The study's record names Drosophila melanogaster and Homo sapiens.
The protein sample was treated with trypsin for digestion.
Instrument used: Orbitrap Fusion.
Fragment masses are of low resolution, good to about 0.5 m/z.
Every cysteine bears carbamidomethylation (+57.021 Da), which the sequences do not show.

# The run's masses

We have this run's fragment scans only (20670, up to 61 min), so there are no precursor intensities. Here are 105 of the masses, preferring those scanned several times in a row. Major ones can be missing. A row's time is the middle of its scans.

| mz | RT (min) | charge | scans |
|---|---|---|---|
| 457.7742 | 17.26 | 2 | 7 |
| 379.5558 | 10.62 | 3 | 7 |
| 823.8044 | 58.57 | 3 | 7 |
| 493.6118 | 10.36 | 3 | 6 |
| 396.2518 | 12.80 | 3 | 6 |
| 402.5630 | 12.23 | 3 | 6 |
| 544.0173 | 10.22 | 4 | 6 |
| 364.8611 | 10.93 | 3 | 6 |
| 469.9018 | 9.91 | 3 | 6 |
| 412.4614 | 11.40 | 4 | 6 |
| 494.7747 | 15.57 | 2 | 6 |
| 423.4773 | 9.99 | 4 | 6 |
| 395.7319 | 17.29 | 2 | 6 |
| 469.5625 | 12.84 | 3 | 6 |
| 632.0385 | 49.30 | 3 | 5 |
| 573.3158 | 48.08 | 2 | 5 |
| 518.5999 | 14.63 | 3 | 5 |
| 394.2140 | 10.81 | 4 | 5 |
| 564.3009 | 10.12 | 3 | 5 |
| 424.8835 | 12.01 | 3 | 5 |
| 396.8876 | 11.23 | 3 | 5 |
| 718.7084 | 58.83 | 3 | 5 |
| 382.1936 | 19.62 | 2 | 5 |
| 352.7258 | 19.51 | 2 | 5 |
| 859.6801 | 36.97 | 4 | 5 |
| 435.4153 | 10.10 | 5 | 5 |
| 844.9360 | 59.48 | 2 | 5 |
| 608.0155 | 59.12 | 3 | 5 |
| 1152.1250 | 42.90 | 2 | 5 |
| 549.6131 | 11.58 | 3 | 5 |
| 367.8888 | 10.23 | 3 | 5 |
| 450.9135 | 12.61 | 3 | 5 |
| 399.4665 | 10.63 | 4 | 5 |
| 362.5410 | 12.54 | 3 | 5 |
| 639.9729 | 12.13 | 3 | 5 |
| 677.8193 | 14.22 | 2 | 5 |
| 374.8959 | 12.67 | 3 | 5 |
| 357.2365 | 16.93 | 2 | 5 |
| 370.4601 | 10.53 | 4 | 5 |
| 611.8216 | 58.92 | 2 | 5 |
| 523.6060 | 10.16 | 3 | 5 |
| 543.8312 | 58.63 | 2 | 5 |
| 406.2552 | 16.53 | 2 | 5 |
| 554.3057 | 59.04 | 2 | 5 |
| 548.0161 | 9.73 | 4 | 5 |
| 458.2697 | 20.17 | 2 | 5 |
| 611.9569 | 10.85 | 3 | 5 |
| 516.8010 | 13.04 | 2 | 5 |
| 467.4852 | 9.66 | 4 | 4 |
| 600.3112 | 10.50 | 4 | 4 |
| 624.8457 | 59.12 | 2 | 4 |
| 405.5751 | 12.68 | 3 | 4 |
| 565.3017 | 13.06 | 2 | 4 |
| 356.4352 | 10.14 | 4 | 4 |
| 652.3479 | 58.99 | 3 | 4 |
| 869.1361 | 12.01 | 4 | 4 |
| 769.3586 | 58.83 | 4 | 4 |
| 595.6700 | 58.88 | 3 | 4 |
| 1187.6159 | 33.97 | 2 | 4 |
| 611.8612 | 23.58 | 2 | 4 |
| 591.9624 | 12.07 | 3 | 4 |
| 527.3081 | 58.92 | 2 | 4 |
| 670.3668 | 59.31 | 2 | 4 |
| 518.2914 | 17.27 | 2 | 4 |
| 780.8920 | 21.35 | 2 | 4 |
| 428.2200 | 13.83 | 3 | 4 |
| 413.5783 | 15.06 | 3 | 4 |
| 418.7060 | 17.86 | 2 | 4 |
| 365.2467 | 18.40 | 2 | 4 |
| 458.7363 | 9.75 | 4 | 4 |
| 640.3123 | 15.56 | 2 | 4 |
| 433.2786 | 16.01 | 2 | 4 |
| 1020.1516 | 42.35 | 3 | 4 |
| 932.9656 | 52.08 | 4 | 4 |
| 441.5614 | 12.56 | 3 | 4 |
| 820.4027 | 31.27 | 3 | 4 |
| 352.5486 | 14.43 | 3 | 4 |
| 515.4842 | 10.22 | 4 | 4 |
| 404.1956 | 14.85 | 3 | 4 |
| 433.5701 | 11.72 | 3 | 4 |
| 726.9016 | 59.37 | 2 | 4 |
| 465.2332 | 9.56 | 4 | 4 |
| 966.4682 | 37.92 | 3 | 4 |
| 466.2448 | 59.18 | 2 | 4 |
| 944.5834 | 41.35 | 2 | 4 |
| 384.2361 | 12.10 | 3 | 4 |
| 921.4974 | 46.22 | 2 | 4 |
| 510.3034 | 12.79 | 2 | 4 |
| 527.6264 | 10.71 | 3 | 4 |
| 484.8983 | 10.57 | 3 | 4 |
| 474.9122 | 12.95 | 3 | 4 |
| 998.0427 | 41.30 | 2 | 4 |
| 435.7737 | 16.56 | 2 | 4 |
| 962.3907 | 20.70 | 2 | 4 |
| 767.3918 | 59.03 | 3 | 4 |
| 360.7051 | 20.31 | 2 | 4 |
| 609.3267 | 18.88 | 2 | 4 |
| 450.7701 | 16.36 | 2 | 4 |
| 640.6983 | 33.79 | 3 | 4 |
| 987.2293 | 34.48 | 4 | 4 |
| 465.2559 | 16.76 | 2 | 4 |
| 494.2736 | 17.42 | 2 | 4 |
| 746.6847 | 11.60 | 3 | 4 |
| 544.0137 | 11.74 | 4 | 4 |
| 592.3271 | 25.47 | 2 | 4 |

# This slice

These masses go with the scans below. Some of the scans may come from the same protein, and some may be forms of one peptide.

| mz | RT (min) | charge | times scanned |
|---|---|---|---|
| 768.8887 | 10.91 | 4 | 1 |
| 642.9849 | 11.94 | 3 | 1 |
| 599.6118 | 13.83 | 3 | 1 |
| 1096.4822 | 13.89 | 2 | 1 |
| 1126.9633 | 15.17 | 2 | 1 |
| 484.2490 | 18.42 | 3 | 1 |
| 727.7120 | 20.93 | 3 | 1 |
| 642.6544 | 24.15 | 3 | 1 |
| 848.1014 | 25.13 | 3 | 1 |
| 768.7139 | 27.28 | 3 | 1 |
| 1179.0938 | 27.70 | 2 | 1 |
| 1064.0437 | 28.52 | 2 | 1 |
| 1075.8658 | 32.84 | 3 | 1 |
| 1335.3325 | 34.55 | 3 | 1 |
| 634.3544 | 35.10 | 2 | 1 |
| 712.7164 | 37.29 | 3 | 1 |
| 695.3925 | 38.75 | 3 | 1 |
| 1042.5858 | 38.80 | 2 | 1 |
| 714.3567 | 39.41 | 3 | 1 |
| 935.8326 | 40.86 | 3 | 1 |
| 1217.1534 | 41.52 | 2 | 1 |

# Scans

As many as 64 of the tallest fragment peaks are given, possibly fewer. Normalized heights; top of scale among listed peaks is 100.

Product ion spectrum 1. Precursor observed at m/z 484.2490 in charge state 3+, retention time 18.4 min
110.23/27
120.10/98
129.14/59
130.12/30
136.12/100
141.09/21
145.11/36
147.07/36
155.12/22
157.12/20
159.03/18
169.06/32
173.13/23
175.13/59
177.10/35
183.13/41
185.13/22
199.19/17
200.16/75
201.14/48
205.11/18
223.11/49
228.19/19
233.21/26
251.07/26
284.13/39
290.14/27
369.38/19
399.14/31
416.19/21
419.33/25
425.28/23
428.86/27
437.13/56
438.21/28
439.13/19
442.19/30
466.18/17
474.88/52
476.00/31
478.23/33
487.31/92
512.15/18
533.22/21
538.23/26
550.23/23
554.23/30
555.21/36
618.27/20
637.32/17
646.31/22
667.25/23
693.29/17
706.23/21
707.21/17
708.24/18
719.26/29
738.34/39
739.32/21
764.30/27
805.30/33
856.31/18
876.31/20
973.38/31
Top hit: NLSYPASYLSAHK
Probability correct: 0.90
Not ruled out: n/a
Ions assigned:
136.12  Y immonium
147.07  y1
200.16  a2
228.19  b2
284.13  y2
442.19  y4
487.31  y9++
538.23  y5-NH3
555.21  y5
646.31  b6
805.30  y7
876.31  y8
973.38  y9

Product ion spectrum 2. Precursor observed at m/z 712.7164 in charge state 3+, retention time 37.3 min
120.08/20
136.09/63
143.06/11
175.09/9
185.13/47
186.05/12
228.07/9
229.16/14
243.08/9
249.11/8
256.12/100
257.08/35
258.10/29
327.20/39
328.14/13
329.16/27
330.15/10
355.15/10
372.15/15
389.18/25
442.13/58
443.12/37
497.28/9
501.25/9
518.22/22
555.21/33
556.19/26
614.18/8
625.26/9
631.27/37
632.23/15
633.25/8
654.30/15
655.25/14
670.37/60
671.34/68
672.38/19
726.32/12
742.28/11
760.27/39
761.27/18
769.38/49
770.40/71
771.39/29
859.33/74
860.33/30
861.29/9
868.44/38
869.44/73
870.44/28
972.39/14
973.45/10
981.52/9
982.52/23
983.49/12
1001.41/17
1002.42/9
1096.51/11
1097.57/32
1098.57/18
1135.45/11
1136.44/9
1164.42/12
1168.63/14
Top hit: AAILQQTFQYIVELENQK
Probability correct: 0.99
Not ruled out: n/a
Ions assigned:
120.08  F immonium
136.09  Y immonium
143.06  b2
228.07  a3
256.12  b3
372.15  y3-NH3
389.18  y3
497.28  b5
501.25  b9++ or y4-NH3
518.22  y4
625.26  b6
631.27  y5
726.32  b7
742.28  y6-H2O
760.27  y6
761.27  y6 13C
859.33  y7
860.33  y7 13C
972.39  y8
973.45  y8 13C
1001.41  b9
1002.42  b9 13C
1135.45  y9
1136.44  y9 13C
1164.42  b10

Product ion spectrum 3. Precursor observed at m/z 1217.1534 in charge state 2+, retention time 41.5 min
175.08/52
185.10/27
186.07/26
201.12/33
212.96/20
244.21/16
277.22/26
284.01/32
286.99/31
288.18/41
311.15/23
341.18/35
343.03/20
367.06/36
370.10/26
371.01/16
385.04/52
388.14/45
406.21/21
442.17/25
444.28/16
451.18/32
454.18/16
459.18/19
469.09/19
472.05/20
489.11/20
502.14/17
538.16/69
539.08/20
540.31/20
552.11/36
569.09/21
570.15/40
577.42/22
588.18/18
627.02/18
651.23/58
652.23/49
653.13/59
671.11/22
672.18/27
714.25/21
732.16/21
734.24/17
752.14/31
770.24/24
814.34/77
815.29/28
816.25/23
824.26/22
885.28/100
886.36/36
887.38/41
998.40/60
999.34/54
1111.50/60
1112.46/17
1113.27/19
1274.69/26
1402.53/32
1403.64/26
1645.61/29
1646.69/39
Top hit: SLTTGQTVSGVQYLLAYLSYIR
Probability correct: 0.99
Not ruled out: n/a
Ions assigned:
175.08  y1
201.12  b2
284.01  b3-H2O
288.18  y2
385.04  b4-H2O
442.17  b5-H2O
451.18  y3
538.16  y4
539.08  y4 13C
570.15  b6-H2O
588.18  b6
651.23  y5
671.11  b7-H2O
672.18  b7-NH3
770.24  b8-H2O
814.34  y6
815.29  y6 13C
885.28  y7
886.36  y7 13C
998.40  y8
1111.50  y9
1112.46  y9 13C
1274.69  y10
1402.53  y11
1403.64  y11 13C

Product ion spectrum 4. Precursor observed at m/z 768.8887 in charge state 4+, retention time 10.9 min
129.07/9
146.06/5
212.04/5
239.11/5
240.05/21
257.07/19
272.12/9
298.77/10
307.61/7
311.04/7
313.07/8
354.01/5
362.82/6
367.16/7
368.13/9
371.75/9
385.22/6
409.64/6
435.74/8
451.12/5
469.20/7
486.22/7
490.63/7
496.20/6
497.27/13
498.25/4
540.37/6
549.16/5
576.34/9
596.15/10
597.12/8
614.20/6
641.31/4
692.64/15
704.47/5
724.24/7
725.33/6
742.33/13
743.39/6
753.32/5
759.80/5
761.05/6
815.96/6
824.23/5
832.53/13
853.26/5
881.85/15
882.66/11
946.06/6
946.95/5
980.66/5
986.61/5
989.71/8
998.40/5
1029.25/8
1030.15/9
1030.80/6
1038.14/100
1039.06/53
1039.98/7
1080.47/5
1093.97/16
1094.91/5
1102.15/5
Top hit: QQAGTQQQQPSQVQQQQAAQQQQPKPR
Probability correct: 0.99
Not ruled out: n/a
Ions assigned:
129.07  b2++
239.11  b2-H2O
240.05  b2-NH3
257.07  b2
272.12  y2
367.16  b4-H2O
368.13  b4-NH3
371.75  b7++
385.22  b4
469.20  b5-NH3
486.22  b5
497.27  y4
498.25  y4 13C
576.34  y10++
596.15  b6-H2O
614.20  b6
692.64  y18+++
704.47  y12++
742.33  b7
743.39  b7 13C
753.32  y6
832.53  y14++
881.85  y15++
946.06  y16++
989.71  y17++
998.40  b9
1029.25  y18-H2O++
1038.14  y18++
1080.47  y9
1102.15  y19++

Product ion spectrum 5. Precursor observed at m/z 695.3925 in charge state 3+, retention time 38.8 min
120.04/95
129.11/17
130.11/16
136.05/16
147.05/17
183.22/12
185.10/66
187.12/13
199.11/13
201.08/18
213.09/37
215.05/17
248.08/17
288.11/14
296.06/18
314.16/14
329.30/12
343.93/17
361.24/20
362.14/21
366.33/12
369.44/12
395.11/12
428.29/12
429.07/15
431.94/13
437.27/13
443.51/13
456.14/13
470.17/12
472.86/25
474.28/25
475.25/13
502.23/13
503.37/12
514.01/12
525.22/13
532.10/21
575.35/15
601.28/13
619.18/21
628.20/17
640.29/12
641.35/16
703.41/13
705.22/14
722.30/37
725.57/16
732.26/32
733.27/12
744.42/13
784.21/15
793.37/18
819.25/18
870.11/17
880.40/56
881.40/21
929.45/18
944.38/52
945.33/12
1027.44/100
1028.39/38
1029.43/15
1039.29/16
Top hit: IVTVSGTTNAIFSAFTLITK
Probability correct: 0.99
Not ruled out: n/a
Ions assigned:
120.04  F immonium
147.05  y1
185.10  a2
213.09  b2
248.08  y2
288.11  y5++
296.06  b3-H2O
314.16  b3
361.24  y3
472.86  b10++
474.28  y4
575.35  y5
640.29  b7-H2O
722.30  y6
793.37  y7
880.40  y8
881.40  y8 13C
944.38  b10
945.33  b10 13C
1027.44  y9
1028.39  y9 13C

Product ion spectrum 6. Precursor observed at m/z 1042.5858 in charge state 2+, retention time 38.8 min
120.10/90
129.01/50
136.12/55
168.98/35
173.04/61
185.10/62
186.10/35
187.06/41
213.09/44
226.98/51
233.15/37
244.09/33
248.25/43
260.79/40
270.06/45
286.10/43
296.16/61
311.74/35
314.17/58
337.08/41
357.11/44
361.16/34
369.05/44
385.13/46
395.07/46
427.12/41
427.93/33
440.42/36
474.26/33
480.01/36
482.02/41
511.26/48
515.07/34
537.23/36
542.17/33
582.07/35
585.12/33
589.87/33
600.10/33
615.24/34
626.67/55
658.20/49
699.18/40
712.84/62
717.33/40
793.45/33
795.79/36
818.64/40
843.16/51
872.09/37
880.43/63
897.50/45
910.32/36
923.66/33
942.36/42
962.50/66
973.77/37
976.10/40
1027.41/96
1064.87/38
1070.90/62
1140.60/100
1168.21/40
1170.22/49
Same neutral mass as scan 5, in a different charge state and at about the same time. The peaks in common include scan 5's b2, b3, y3, y4, y7, y8 and y9.
Top hit: IVTVSGTTNAIFSAFTLITK
Probability correct: 0.99
Not ruled out: n/a
Ions assigned:
120.10  F immonium
129.01  y1-H2O
185.10  a2
213.09  b2
286.10  a3
296.16  b3-H2O
314.17  b3
361.16  y3
474.26  y4
658.20  b7
793.45  y7
880.43  y8
1027.41  y9
1140.60  y10

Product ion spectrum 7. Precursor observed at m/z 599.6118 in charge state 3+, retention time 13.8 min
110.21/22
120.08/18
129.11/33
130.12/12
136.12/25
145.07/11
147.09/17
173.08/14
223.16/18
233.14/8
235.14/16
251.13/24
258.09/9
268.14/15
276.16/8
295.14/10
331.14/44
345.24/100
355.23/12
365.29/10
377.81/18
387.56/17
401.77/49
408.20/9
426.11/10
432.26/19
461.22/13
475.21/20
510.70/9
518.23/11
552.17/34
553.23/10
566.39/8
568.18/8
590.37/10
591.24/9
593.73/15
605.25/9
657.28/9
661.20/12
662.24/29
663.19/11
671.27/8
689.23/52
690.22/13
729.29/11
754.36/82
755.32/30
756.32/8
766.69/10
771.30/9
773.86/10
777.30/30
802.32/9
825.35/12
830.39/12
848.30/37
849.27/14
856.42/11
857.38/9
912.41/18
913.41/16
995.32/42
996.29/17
Top hit: HLEGDHLFADGSGGQEK
Probability correct: 0.99
Not ruled out: n/a
Ions assigned:
120.08  F immonium
129.11  y1-H2O
147.09  y1
223.16  a2
251.13  b2
258.09  y2-H2O
276.16  y2
345.24  b6++
401.77  b7++
461.22  y4
475.21  b8++
510.70  b9++
518.23  y5
552.17  b5
553.23  b5 13C
568.18  b10++
593.73  parent-H2O+++
605.25  y6
661.20  a6
662.24  y7
663.19  y7 13C
671.27  b6-H2O
689.23  b6
690.22  b6 13C
773.86  y15++
777.30  y8
802.32  b7
830.39  y16++
848.30  y9
849.27  y9 13C
995.32  y10
996.29  y10 13C

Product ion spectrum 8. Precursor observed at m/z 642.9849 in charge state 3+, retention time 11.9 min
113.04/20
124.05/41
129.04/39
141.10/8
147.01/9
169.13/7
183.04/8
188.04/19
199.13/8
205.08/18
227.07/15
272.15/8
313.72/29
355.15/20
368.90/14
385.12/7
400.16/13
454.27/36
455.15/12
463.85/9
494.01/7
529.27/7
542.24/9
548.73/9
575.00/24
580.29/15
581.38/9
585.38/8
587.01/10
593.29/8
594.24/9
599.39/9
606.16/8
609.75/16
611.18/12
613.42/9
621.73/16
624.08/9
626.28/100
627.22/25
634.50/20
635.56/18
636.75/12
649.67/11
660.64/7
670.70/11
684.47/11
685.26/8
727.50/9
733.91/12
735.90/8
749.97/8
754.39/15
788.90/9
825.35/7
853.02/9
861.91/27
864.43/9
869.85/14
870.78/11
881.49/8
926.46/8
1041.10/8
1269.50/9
Top hit: GM[+15.9949]PEKVPMDTAQPEKPR
Probability correct: 0.99
Not ruled out: n/a
Ions assigned:
205.08  b2
272.15  y2
313.72  y5++
400.16  y3
463.85  y8++
529.27  y4
542.24  b5-NH3
575.00  y15+++
587.01  y10++
624.08  y16+++
626.28  y5
627.22  y5 13C
754.39  y6
825.35  y7
853.02  y15-H2O++
861.91  y15++
926.46  y8
1269.50  y11

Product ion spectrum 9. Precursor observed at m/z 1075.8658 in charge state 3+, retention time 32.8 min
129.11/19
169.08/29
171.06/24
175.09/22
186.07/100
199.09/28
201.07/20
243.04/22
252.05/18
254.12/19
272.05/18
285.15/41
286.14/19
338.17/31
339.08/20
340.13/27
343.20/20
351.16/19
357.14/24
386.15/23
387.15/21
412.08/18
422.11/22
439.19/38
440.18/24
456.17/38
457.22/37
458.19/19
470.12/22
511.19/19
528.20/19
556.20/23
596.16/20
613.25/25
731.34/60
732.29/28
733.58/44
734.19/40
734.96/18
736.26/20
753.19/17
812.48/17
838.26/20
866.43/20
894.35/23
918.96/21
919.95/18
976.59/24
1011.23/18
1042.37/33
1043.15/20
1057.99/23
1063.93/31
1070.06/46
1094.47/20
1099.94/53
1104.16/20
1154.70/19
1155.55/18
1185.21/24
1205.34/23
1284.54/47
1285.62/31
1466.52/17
Top hit: not identified

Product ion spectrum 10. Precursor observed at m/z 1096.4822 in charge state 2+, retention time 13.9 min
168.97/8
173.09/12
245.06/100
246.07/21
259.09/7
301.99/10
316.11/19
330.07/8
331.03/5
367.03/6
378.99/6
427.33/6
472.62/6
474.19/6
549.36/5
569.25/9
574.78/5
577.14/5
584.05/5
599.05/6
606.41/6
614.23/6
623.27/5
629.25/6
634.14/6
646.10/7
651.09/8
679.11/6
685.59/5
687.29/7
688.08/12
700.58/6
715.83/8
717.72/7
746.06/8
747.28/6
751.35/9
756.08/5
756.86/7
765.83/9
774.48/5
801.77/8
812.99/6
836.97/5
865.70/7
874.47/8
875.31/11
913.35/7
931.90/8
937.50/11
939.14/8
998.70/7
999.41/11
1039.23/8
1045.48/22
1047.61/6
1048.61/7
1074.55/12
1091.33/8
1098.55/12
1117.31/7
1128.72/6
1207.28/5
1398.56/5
Top hit: KDSNTAENANASATATAEEAPE
Probability correct: 0.90
Not ruled out: n/a
Ions assigned:
245.06  y2
316.11  y3
874.47  b18++
913.35  b9-H2O
1045.48  b10
1098.55  b11-H2O

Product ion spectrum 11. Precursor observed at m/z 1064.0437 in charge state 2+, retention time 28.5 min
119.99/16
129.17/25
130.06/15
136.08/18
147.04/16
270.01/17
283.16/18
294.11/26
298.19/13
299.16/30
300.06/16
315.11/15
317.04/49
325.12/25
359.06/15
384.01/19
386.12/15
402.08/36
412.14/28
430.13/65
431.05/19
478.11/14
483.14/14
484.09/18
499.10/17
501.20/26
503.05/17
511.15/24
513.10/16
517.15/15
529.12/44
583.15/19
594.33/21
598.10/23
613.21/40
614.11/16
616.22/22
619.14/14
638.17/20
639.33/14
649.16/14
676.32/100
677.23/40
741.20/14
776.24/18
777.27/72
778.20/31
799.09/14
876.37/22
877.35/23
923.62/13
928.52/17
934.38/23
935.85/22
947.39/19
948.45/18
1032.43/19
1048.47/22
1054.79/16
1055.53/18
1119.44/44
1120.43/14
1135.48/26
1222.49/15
Top hit: DSGGLVSTSTSSTAVTPTAIFK
Probability correct: 0.99
Not ruled out: n/a
Ions assigned:
119.99  F immonium
147.04  y1
294.11  y2
317.04  b4
402.08  a5
412.14  b5-H2O
430.13  b5
431.05  b5 13C
478.11  y4
501.20  a6
511.15  b6-H2O
529.12  b6
598.10  b7-H2O
616.22  b7
676.32  y6
677.23  y6 13C
776.24  a9
777.27  y7
778.20  y7 13C
876.37  y8
877.35  a10
934.38  y19++
947.39  y9
1048.47  y10
1054.79  parent-H2O++
1135.48  y11
1222.49  y12

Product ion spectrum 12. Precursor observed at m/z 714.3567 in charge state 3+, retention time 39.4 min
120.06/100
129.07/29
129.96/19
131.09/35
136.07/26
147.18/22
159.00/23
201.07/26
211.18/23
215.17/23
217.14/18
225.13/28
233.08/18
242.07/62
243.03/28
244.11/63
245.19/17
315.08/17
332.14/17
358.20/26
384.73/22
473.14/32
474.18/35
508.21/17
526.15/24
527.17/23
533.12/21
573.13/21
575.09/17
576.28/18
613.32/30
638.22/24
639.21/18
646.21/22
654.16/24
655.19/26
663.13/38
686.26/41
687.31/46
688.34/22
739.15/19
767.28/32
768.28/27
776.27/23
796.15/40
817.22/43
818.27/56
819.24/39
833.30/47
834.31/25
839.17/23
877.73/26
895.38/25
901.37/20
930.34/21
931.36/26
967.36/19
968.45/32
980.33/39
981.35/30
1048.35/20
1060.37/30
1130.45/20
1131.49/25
Top hit: GPYDVANLAFIFGLSEDQGK
Probability correct: 0.90
Not ruled out: n/a
Ions assigned:
120.06  F immonium
129.07  y1-H2O
136.07  Y immonium
147.18  y1
315.08  y3-NH3
332.14  y3
576.28  y5
655.19  b12++
663.13  y6
776.27  y7
833.30  y8
834.31  y8 13C
901.37  b9
980.33  y9
981.35  y9 13C
1048.35  b10

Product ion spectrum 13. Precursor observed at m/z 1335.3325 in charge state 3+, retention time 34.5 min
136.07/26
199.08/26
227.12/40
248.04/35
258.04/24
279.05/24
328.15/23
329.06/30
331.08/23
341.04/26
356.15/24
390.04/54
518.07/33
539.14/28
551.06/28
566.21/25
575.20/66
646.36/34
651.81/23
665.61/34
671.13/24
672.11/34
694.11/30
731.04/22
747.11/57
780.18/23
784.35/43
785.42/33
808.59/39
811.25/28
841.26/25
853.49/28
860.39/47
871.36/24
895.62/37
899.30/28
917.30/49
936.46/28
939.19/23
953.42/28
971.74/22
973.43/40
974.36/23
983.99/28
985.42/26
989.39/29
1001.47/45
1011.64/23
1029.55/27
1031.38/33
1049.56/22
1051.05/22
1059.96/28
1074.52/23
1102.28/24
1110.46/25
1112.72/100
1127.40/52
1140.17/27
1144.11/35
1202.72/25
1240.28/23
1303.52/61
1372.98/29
Top hit: KLTDNVINIQAISDSSDEGLGSMSPEPMTLLTAGGAAATK
Probability correct: 0.90
Not ruled out: n/a
Ions assigned:
248.04  y2
390.04  y4
518.07  y6
575.20  y7
646.36  y8
651.81  y14++
671.13  b6
747.11  y9
784.35  b7
808.59  y17++
860.39  y10
917.30  y19++
973.43  y11
974.36  y11 13C
1001.47  b19++
1031.38  y22++
1074.52  y12
1240.28  y26++

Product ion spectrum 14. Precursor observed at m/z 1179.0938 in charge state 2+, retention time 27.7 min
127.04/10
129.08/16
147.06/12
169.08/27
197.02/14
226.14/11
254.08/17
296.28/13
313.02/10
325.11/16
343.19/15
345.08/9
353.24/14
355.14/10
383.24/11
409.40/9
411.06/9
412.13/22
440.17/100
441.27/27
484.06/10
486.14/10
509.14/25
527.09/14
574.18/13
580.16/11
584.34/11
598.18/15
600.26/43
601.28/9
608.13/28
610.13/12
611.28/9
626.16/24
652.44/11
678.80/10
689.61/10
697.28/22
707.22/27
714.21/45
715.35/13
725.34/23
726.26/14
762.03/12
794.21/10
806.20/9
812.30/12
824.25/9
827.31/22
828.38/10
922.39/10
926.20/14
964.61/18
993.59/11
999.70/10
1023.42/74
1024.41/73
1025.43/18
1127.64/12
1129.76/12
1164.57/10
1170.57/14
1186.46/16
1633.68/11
Top hit: SN[+0.9840]GLGPVVSGSTNYPVINCPPVK
Probability correct: 0.90
Not ruled out: n/a
Ions assigned:
147.06  y1
325.11  y3-H2O
343.19  y3
345.08  a4
412.13  b5-H2O
440.17  y4
441.27  y4 13C
509.14  b6-H2O
527.09  b6
598.18  a7
600.26  y5
601.28  y5 13C
608.13  b7-H2O
626.16  b7
697.28  a8
707.22  b8-H2O
714.21  y6
715.35  y6 13C
725.34  b8
794.21  b9-H2O
812.30  b9
827.31  y7
828.38  y7 13C
964.61  y18++
1023.42  y9
1186.46  y10

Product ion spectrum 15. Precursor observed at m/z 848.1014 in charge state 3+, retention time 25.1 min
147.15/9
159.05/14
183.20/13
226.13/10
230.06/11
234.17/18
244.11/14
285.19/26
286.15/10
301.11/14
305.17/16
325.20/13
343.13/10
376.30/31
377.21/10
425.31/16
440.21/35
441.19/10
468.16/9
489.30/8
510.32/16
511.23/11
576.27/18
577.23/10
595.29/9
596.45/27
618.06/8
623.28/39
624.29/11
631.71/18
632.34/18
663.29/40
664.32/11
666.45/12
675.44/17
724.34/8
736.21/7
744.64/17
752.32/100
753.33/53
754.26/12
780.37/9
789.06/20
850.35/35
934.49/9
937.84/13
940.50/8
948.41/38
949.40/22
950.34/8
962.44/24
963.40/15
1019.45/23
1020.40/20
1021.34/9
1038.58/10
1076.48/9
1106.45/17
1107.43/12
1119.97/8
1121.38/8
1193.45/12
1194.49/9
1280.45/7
Top hit: RQPQIEPINDASSSAVWSSIAASK
Probability correct: 0.99
Not ruled out: n/a
Ions assigned:
147.15  y1
159.05  W immonium
234.17  y2
285.19  b2
305.17  y3
376.30  y4
377.21  y4 13C
425.31  b7++ or y8++
489.30  y5
510.32  y10++ or b4
576.27  y6
595.29  a5
596.45  b10++
623.28  b5
624.29  b5 13C
631.71  b11++ or y13-H2O++
663.29  y7
664.32  y7 13C
666.45  b12-H2O++
675.44  b12++
724.34  a6
752.32  b6
753.33  b6 13C
789.06  b15-H2O++
934.49  a8
940.50  b17++
948.41  y9
949.40  y9 13C
962.44  b8
963.40  b8 13C
1019.45  y10
1076.48  b9
1106.45  y11
1107.43  y11 13C
1119.97  b21++
1193.45  y12 or y23++
1280.45  y13

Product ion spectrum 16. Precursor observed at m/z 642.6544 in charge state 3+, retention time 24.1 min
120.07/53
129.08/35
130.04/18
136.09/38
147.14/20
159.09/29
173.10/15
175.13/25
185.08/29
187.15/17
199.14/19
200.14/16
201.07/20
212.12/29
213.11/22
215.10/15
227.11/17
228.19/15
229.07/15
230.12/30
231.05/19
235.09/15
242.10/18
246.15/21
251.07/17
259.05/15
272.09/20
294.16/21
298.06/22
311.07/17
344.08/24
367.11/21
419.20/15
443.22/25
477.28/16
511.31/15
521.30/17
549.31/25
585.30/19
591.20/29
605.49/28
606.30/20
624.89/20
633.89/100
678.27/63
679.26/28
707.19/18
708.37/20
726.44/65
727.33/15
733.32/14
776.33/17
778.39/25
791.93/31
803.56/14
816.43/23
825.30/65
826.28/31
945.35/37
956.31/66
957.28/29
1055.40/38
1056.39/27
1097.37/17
Top hit: DDLMGLAIGSHGSNIQAAR
Probability correct: 0.99
Not ruled out: n/a
Ions assigned:
175.13  y1
246.15  y2
344.08  b3
477.28  y9++
549.31  y11++
726.44  y15++
791.93  y16++
816.43  y8
1097.37  y11

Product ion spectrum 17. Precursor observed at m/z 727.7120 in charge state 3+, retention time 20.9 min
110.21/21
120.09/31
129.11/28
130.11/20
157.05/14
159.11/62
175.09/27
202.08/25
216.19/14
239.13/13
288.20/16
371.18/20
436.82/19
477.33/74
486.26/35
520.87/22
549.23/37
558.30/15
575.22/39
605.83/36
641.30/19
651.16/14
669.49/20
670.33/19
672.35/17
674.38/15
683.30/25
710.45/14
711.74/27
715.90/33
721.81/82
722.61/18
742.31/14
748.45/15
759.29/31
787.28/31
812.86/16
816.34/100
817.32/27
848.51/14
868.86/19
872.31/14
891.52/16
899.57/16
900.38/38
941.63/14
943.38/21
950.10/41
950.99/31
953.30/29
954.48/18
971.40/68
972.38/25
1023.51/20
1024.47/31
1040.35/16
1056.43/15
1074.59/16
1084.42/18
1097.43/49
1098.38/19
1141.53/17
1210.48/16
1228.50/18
Compared with scan 16, the neutral mass is about 255.17 Da heavier. Recurring here: that scan's y1, y8, y9++, y11 and y11++.
Top hit: VRDDLMGLAIGSHGSNIQAAR
Probability correct: 0.99
Not ruled out: n/a
Ions assigned:
157.05  y1-H2O
159.11  y3++
175.09  y1
239.13  b2-NH3
371.18  b3
477.33  y9++
486.26  b9++ or b4
520.87  y10++
549.23  y11++
558.30  y5
605.83  y12++
641.30  y13++
672.35  y6
674.38  b13-H2O++
683.30  b13++
711.74  b14++
721.81  parent-H2O+++
742.31  y7-NH3
759.29  y7
787.28  b7
812.86  b16++
816.34  y8
817.32  y8 13C
848.51  y17++
868.86  b17++
900.38  b8
943.38  a9
953.30  y9
954.48  y9 13C
971.40  b9
972.38  b9 13C
1040.35  y10
1084.42  b10
1097.43  y11
1098.38  y11 13C
1141.53  b11
1210.48  y12
1228.50  b12

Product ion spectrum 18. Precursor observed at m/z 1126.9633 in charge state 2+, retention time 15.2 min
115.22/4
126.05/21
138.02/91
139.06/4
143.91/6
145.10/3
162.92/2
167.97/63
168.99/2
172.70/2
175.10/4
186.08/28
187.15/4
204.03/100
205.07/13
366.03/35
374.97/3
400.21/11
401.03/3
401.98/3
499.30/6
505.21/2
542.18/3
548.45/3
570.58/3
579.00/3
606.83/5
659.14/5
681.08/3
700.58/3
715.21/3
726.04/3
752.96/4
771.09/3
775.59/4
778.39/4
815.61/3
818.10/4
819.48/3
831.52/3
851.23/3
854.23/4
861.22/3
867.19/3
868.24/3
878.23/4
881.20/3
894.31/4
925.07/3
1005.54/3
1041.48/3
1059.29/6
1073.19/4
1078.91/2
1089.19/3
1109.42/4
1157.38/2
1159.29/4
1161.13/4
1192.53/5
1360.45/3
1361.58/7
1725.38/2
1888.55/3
Top hit: no peptide assigned

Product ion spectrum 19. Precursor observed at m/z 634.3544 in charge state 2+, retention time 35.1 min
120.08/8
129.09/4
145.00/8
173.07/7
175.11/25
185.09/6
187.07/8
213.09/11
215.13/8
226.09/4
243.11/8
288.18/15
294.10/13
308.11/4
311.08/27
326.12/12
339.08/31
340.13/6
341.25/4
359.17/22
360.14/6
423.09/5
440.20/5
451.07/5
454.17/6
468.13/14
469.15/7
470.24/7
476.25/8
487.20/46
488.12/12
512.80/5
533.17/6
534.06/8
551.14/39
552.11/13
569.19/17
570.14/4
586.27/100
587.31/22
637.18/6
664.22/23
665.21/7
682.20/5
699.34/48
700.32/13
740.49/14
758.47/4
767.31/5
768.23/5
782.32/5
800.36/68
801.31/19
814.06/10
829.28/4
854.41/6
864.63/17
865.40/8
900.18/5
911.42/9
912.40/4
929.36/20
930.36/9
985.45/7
Top hit: [-17.0265]-QNLETIVQAIR
Probability correct: 0.99
Not ruled out: n/a
Ions assigned:
175.11  y1
226.09  b2
288.18  y2
294.10  y5++
311.08  a3
339.08  b3
359.17  y3
360.14  y3 13C
440.20  a4
451.07  b4-NH3
468.13  b4
487.20  y4
488.12  y4 13C
551.14  b5-H2O
569.19  b5
570.14  b5 13C
586.27  y5
587.31  y5 13C
664.22  b6-H2O
682.20  b6
699.34  y6
700.32  y6 13C
782.32  y7-H2O
800.36  y7
801.31  y7 13C
911.42  y8-H2O
929.36  y8
930.36  y8 13C

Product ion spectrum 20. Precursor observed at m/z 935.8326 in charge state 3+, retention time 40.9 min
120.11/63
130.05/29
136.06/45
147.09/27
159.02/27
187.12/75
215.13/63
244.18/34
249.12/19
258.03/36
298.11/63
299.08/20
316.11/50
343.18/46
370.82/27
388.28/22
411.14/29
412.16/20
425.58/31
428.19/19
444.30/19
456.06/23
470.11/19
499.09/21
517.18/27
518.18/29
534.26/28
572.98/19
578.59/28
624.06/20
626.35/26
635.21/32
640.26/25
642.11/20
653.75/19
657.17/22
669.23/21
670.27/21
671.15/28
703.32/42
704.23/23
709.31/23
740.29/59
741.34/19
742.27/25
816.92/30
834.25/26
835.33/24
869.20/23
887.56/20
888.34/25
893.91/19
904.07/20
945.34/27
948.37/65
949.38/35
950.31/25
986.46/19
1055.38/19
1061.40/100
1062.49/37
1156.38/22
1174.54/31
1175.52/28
Top hit: TITISGNPDSVALAQYLINMSVELQK
Probability correct: 0.99
Not ruled out: n/a
Ions assigned:
130.05  y1-NH3
136.06  Y immonium
147.09  y1
187.12  a2
215.13  b2
258.03  y2-NH3
298.11  b3-H2O
316.11  b3
388.28  y3
411.14  b4-H2O
517.18  y4
626.35  b13-H2O++
635.21  b13++
669.23  b7-H2O or y11++
670.27  b7-NH3
703.32  y6
704.23  y6 13C
834.25  y7
948.37  y8
949.38  y8 13C
986.46  b10 or b19++
1061.40  y9
1062.49  y9 13C
1174.54  y10
1175.52  y10 13C

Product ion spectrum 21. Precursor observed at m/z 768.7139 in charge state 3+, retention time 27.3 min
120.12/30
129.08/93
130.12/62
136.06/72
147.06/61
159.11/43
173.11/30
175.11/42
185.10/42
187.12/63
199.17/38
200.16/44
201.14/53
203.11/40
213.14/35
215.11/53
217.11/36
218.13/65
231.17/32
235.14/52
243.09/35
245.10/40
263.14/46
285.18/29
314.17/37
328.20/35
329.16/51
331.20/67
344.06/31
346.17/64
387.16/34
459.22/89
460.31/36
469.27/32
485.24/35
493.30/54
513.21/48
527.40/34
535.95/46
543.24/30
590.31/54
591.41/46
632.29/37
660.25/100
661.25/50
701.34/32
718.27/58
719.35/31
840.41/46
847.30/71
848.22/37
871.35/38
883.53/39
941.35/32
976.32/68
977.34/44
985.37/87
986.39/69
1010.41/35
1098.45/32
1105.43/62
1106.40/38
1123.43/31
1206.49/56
Top hit: VYIHFPNNLTEEEQMLQAK
Probability correct: 0.99
Not ruled out: n/a
Ions assigned:
120.12  F immonium
136.06  Y immonium
147.06  y1
218.13  y2
235.14  a2
263.14  b2
346.17  y3
459.22  y4
460.31  y4 13C
493.30  b8++
513.21  b4
590.31  y5
660.25  b5 or y11++
718.27  y6
719.35  y6 13C
847.30  y7
848.22  y7 13C
871.35  b7
976.32  y8
977.34  y8 13C
985.37  b8
986.39  b8 13C
1098.45  b9
1105.43  y9
1106.40  y9 13C
1206.49  y10

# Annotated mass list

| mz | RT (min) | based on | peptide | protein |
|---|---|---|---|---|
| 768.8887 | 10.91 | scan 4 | QQAGTQQQQPSQVQQQQAAQQQQPKPR | Fmr1 |
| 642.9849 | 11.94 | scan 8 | GM[+15.9949]PEKVPMDTAQPEKPR | Nelf-E |
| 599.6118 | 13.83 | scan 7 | HLEGDHLFADGSGGQEK | crp |
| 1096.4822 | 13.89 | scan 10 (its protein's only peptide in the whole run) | KDSNTAENANASATATAEEAPE | Chrac-14 (rests on one peptide) |
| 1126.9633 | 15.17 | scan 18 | unlabelled | - |
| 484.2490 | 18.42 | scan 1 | NLSYPASYLSAHK | - |
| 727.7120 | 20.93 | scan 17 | VRDDLMGLAIGSHGSNIQAAR | Fmr1 |
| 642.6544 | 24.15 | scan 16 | DDLMGLAIGSHGSNIQAAR | Fmr1 |
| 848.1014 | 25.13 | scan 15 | RQPQIEPINDASSSAVWSSIAASK | Nelf-E |
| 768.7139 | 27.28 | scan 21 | VYIHFPNNLTEEEQMLQAK | Nelf-E |
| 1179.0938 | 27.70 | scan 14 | SN[+0.9840]GLGPVVSGSTNYPVINCPPVK | Paics |
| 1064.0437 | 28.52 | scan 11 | DSGGLVSTSTSSTAVTPTAIFK | crp |
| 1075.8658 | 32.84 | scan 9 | unlabelled | - |
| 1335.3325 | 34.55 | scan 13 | KLTDNVINIQAISDSSDEGLGSMSPEPMTLLTAGGAAATK | crp |
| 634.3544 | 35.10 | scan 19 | [-17.0265]-QNLETIVQAIR | crp |
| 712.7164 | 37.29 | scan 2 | AAILQQTFQYIVELENQK | crp |
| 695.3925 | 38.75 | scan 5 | IVTVSGTTNAIFSAFTLITK | mub |
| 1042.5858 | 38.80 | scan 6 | IVTVSGTTNAIFSAFTLITK | mub |
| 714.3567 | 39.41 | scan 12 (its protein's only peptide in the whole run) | GPYDVANLAFIFGLSEDQGK | Rpp30 (rests on one peptide) |
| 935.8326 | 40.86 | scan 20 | TITISGNPDSVALAQYLINMSVELQK | mub |
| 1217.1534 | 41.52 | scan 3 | SLTTGQTVSGVQYLLAYLSYIR | Srp68 |

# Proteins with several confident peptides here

- Scans 2, 7, 11, 13 and 19: 5 peptides of Activator protein 4 (crp, Q9V406). These scans cover residues 134-151, 204-243, 455-482 and 553-574 of its 631 residues.
- Scans 4, 16 and 17: 3 peptides of Fragile X messenger ribonucleoprotein 1 homolog (Fmr1, Q9NFU0). These scans cover residues 228-248 and 625-651 of its 684 residues.
- Scans 5, 6 and 20: 2 peptides of Mushroom-body expressed, isoform K (mub, M9NEH9). These scans cover residues 68-87 and 351-376 of its 573 residues.
- Scans 8, 15 and 21: 3 peptides of Negative elongation factor E (Nelf-E, P92204). These scans cover residues 2-20, 147-163 and 236-259 of its 280 residues.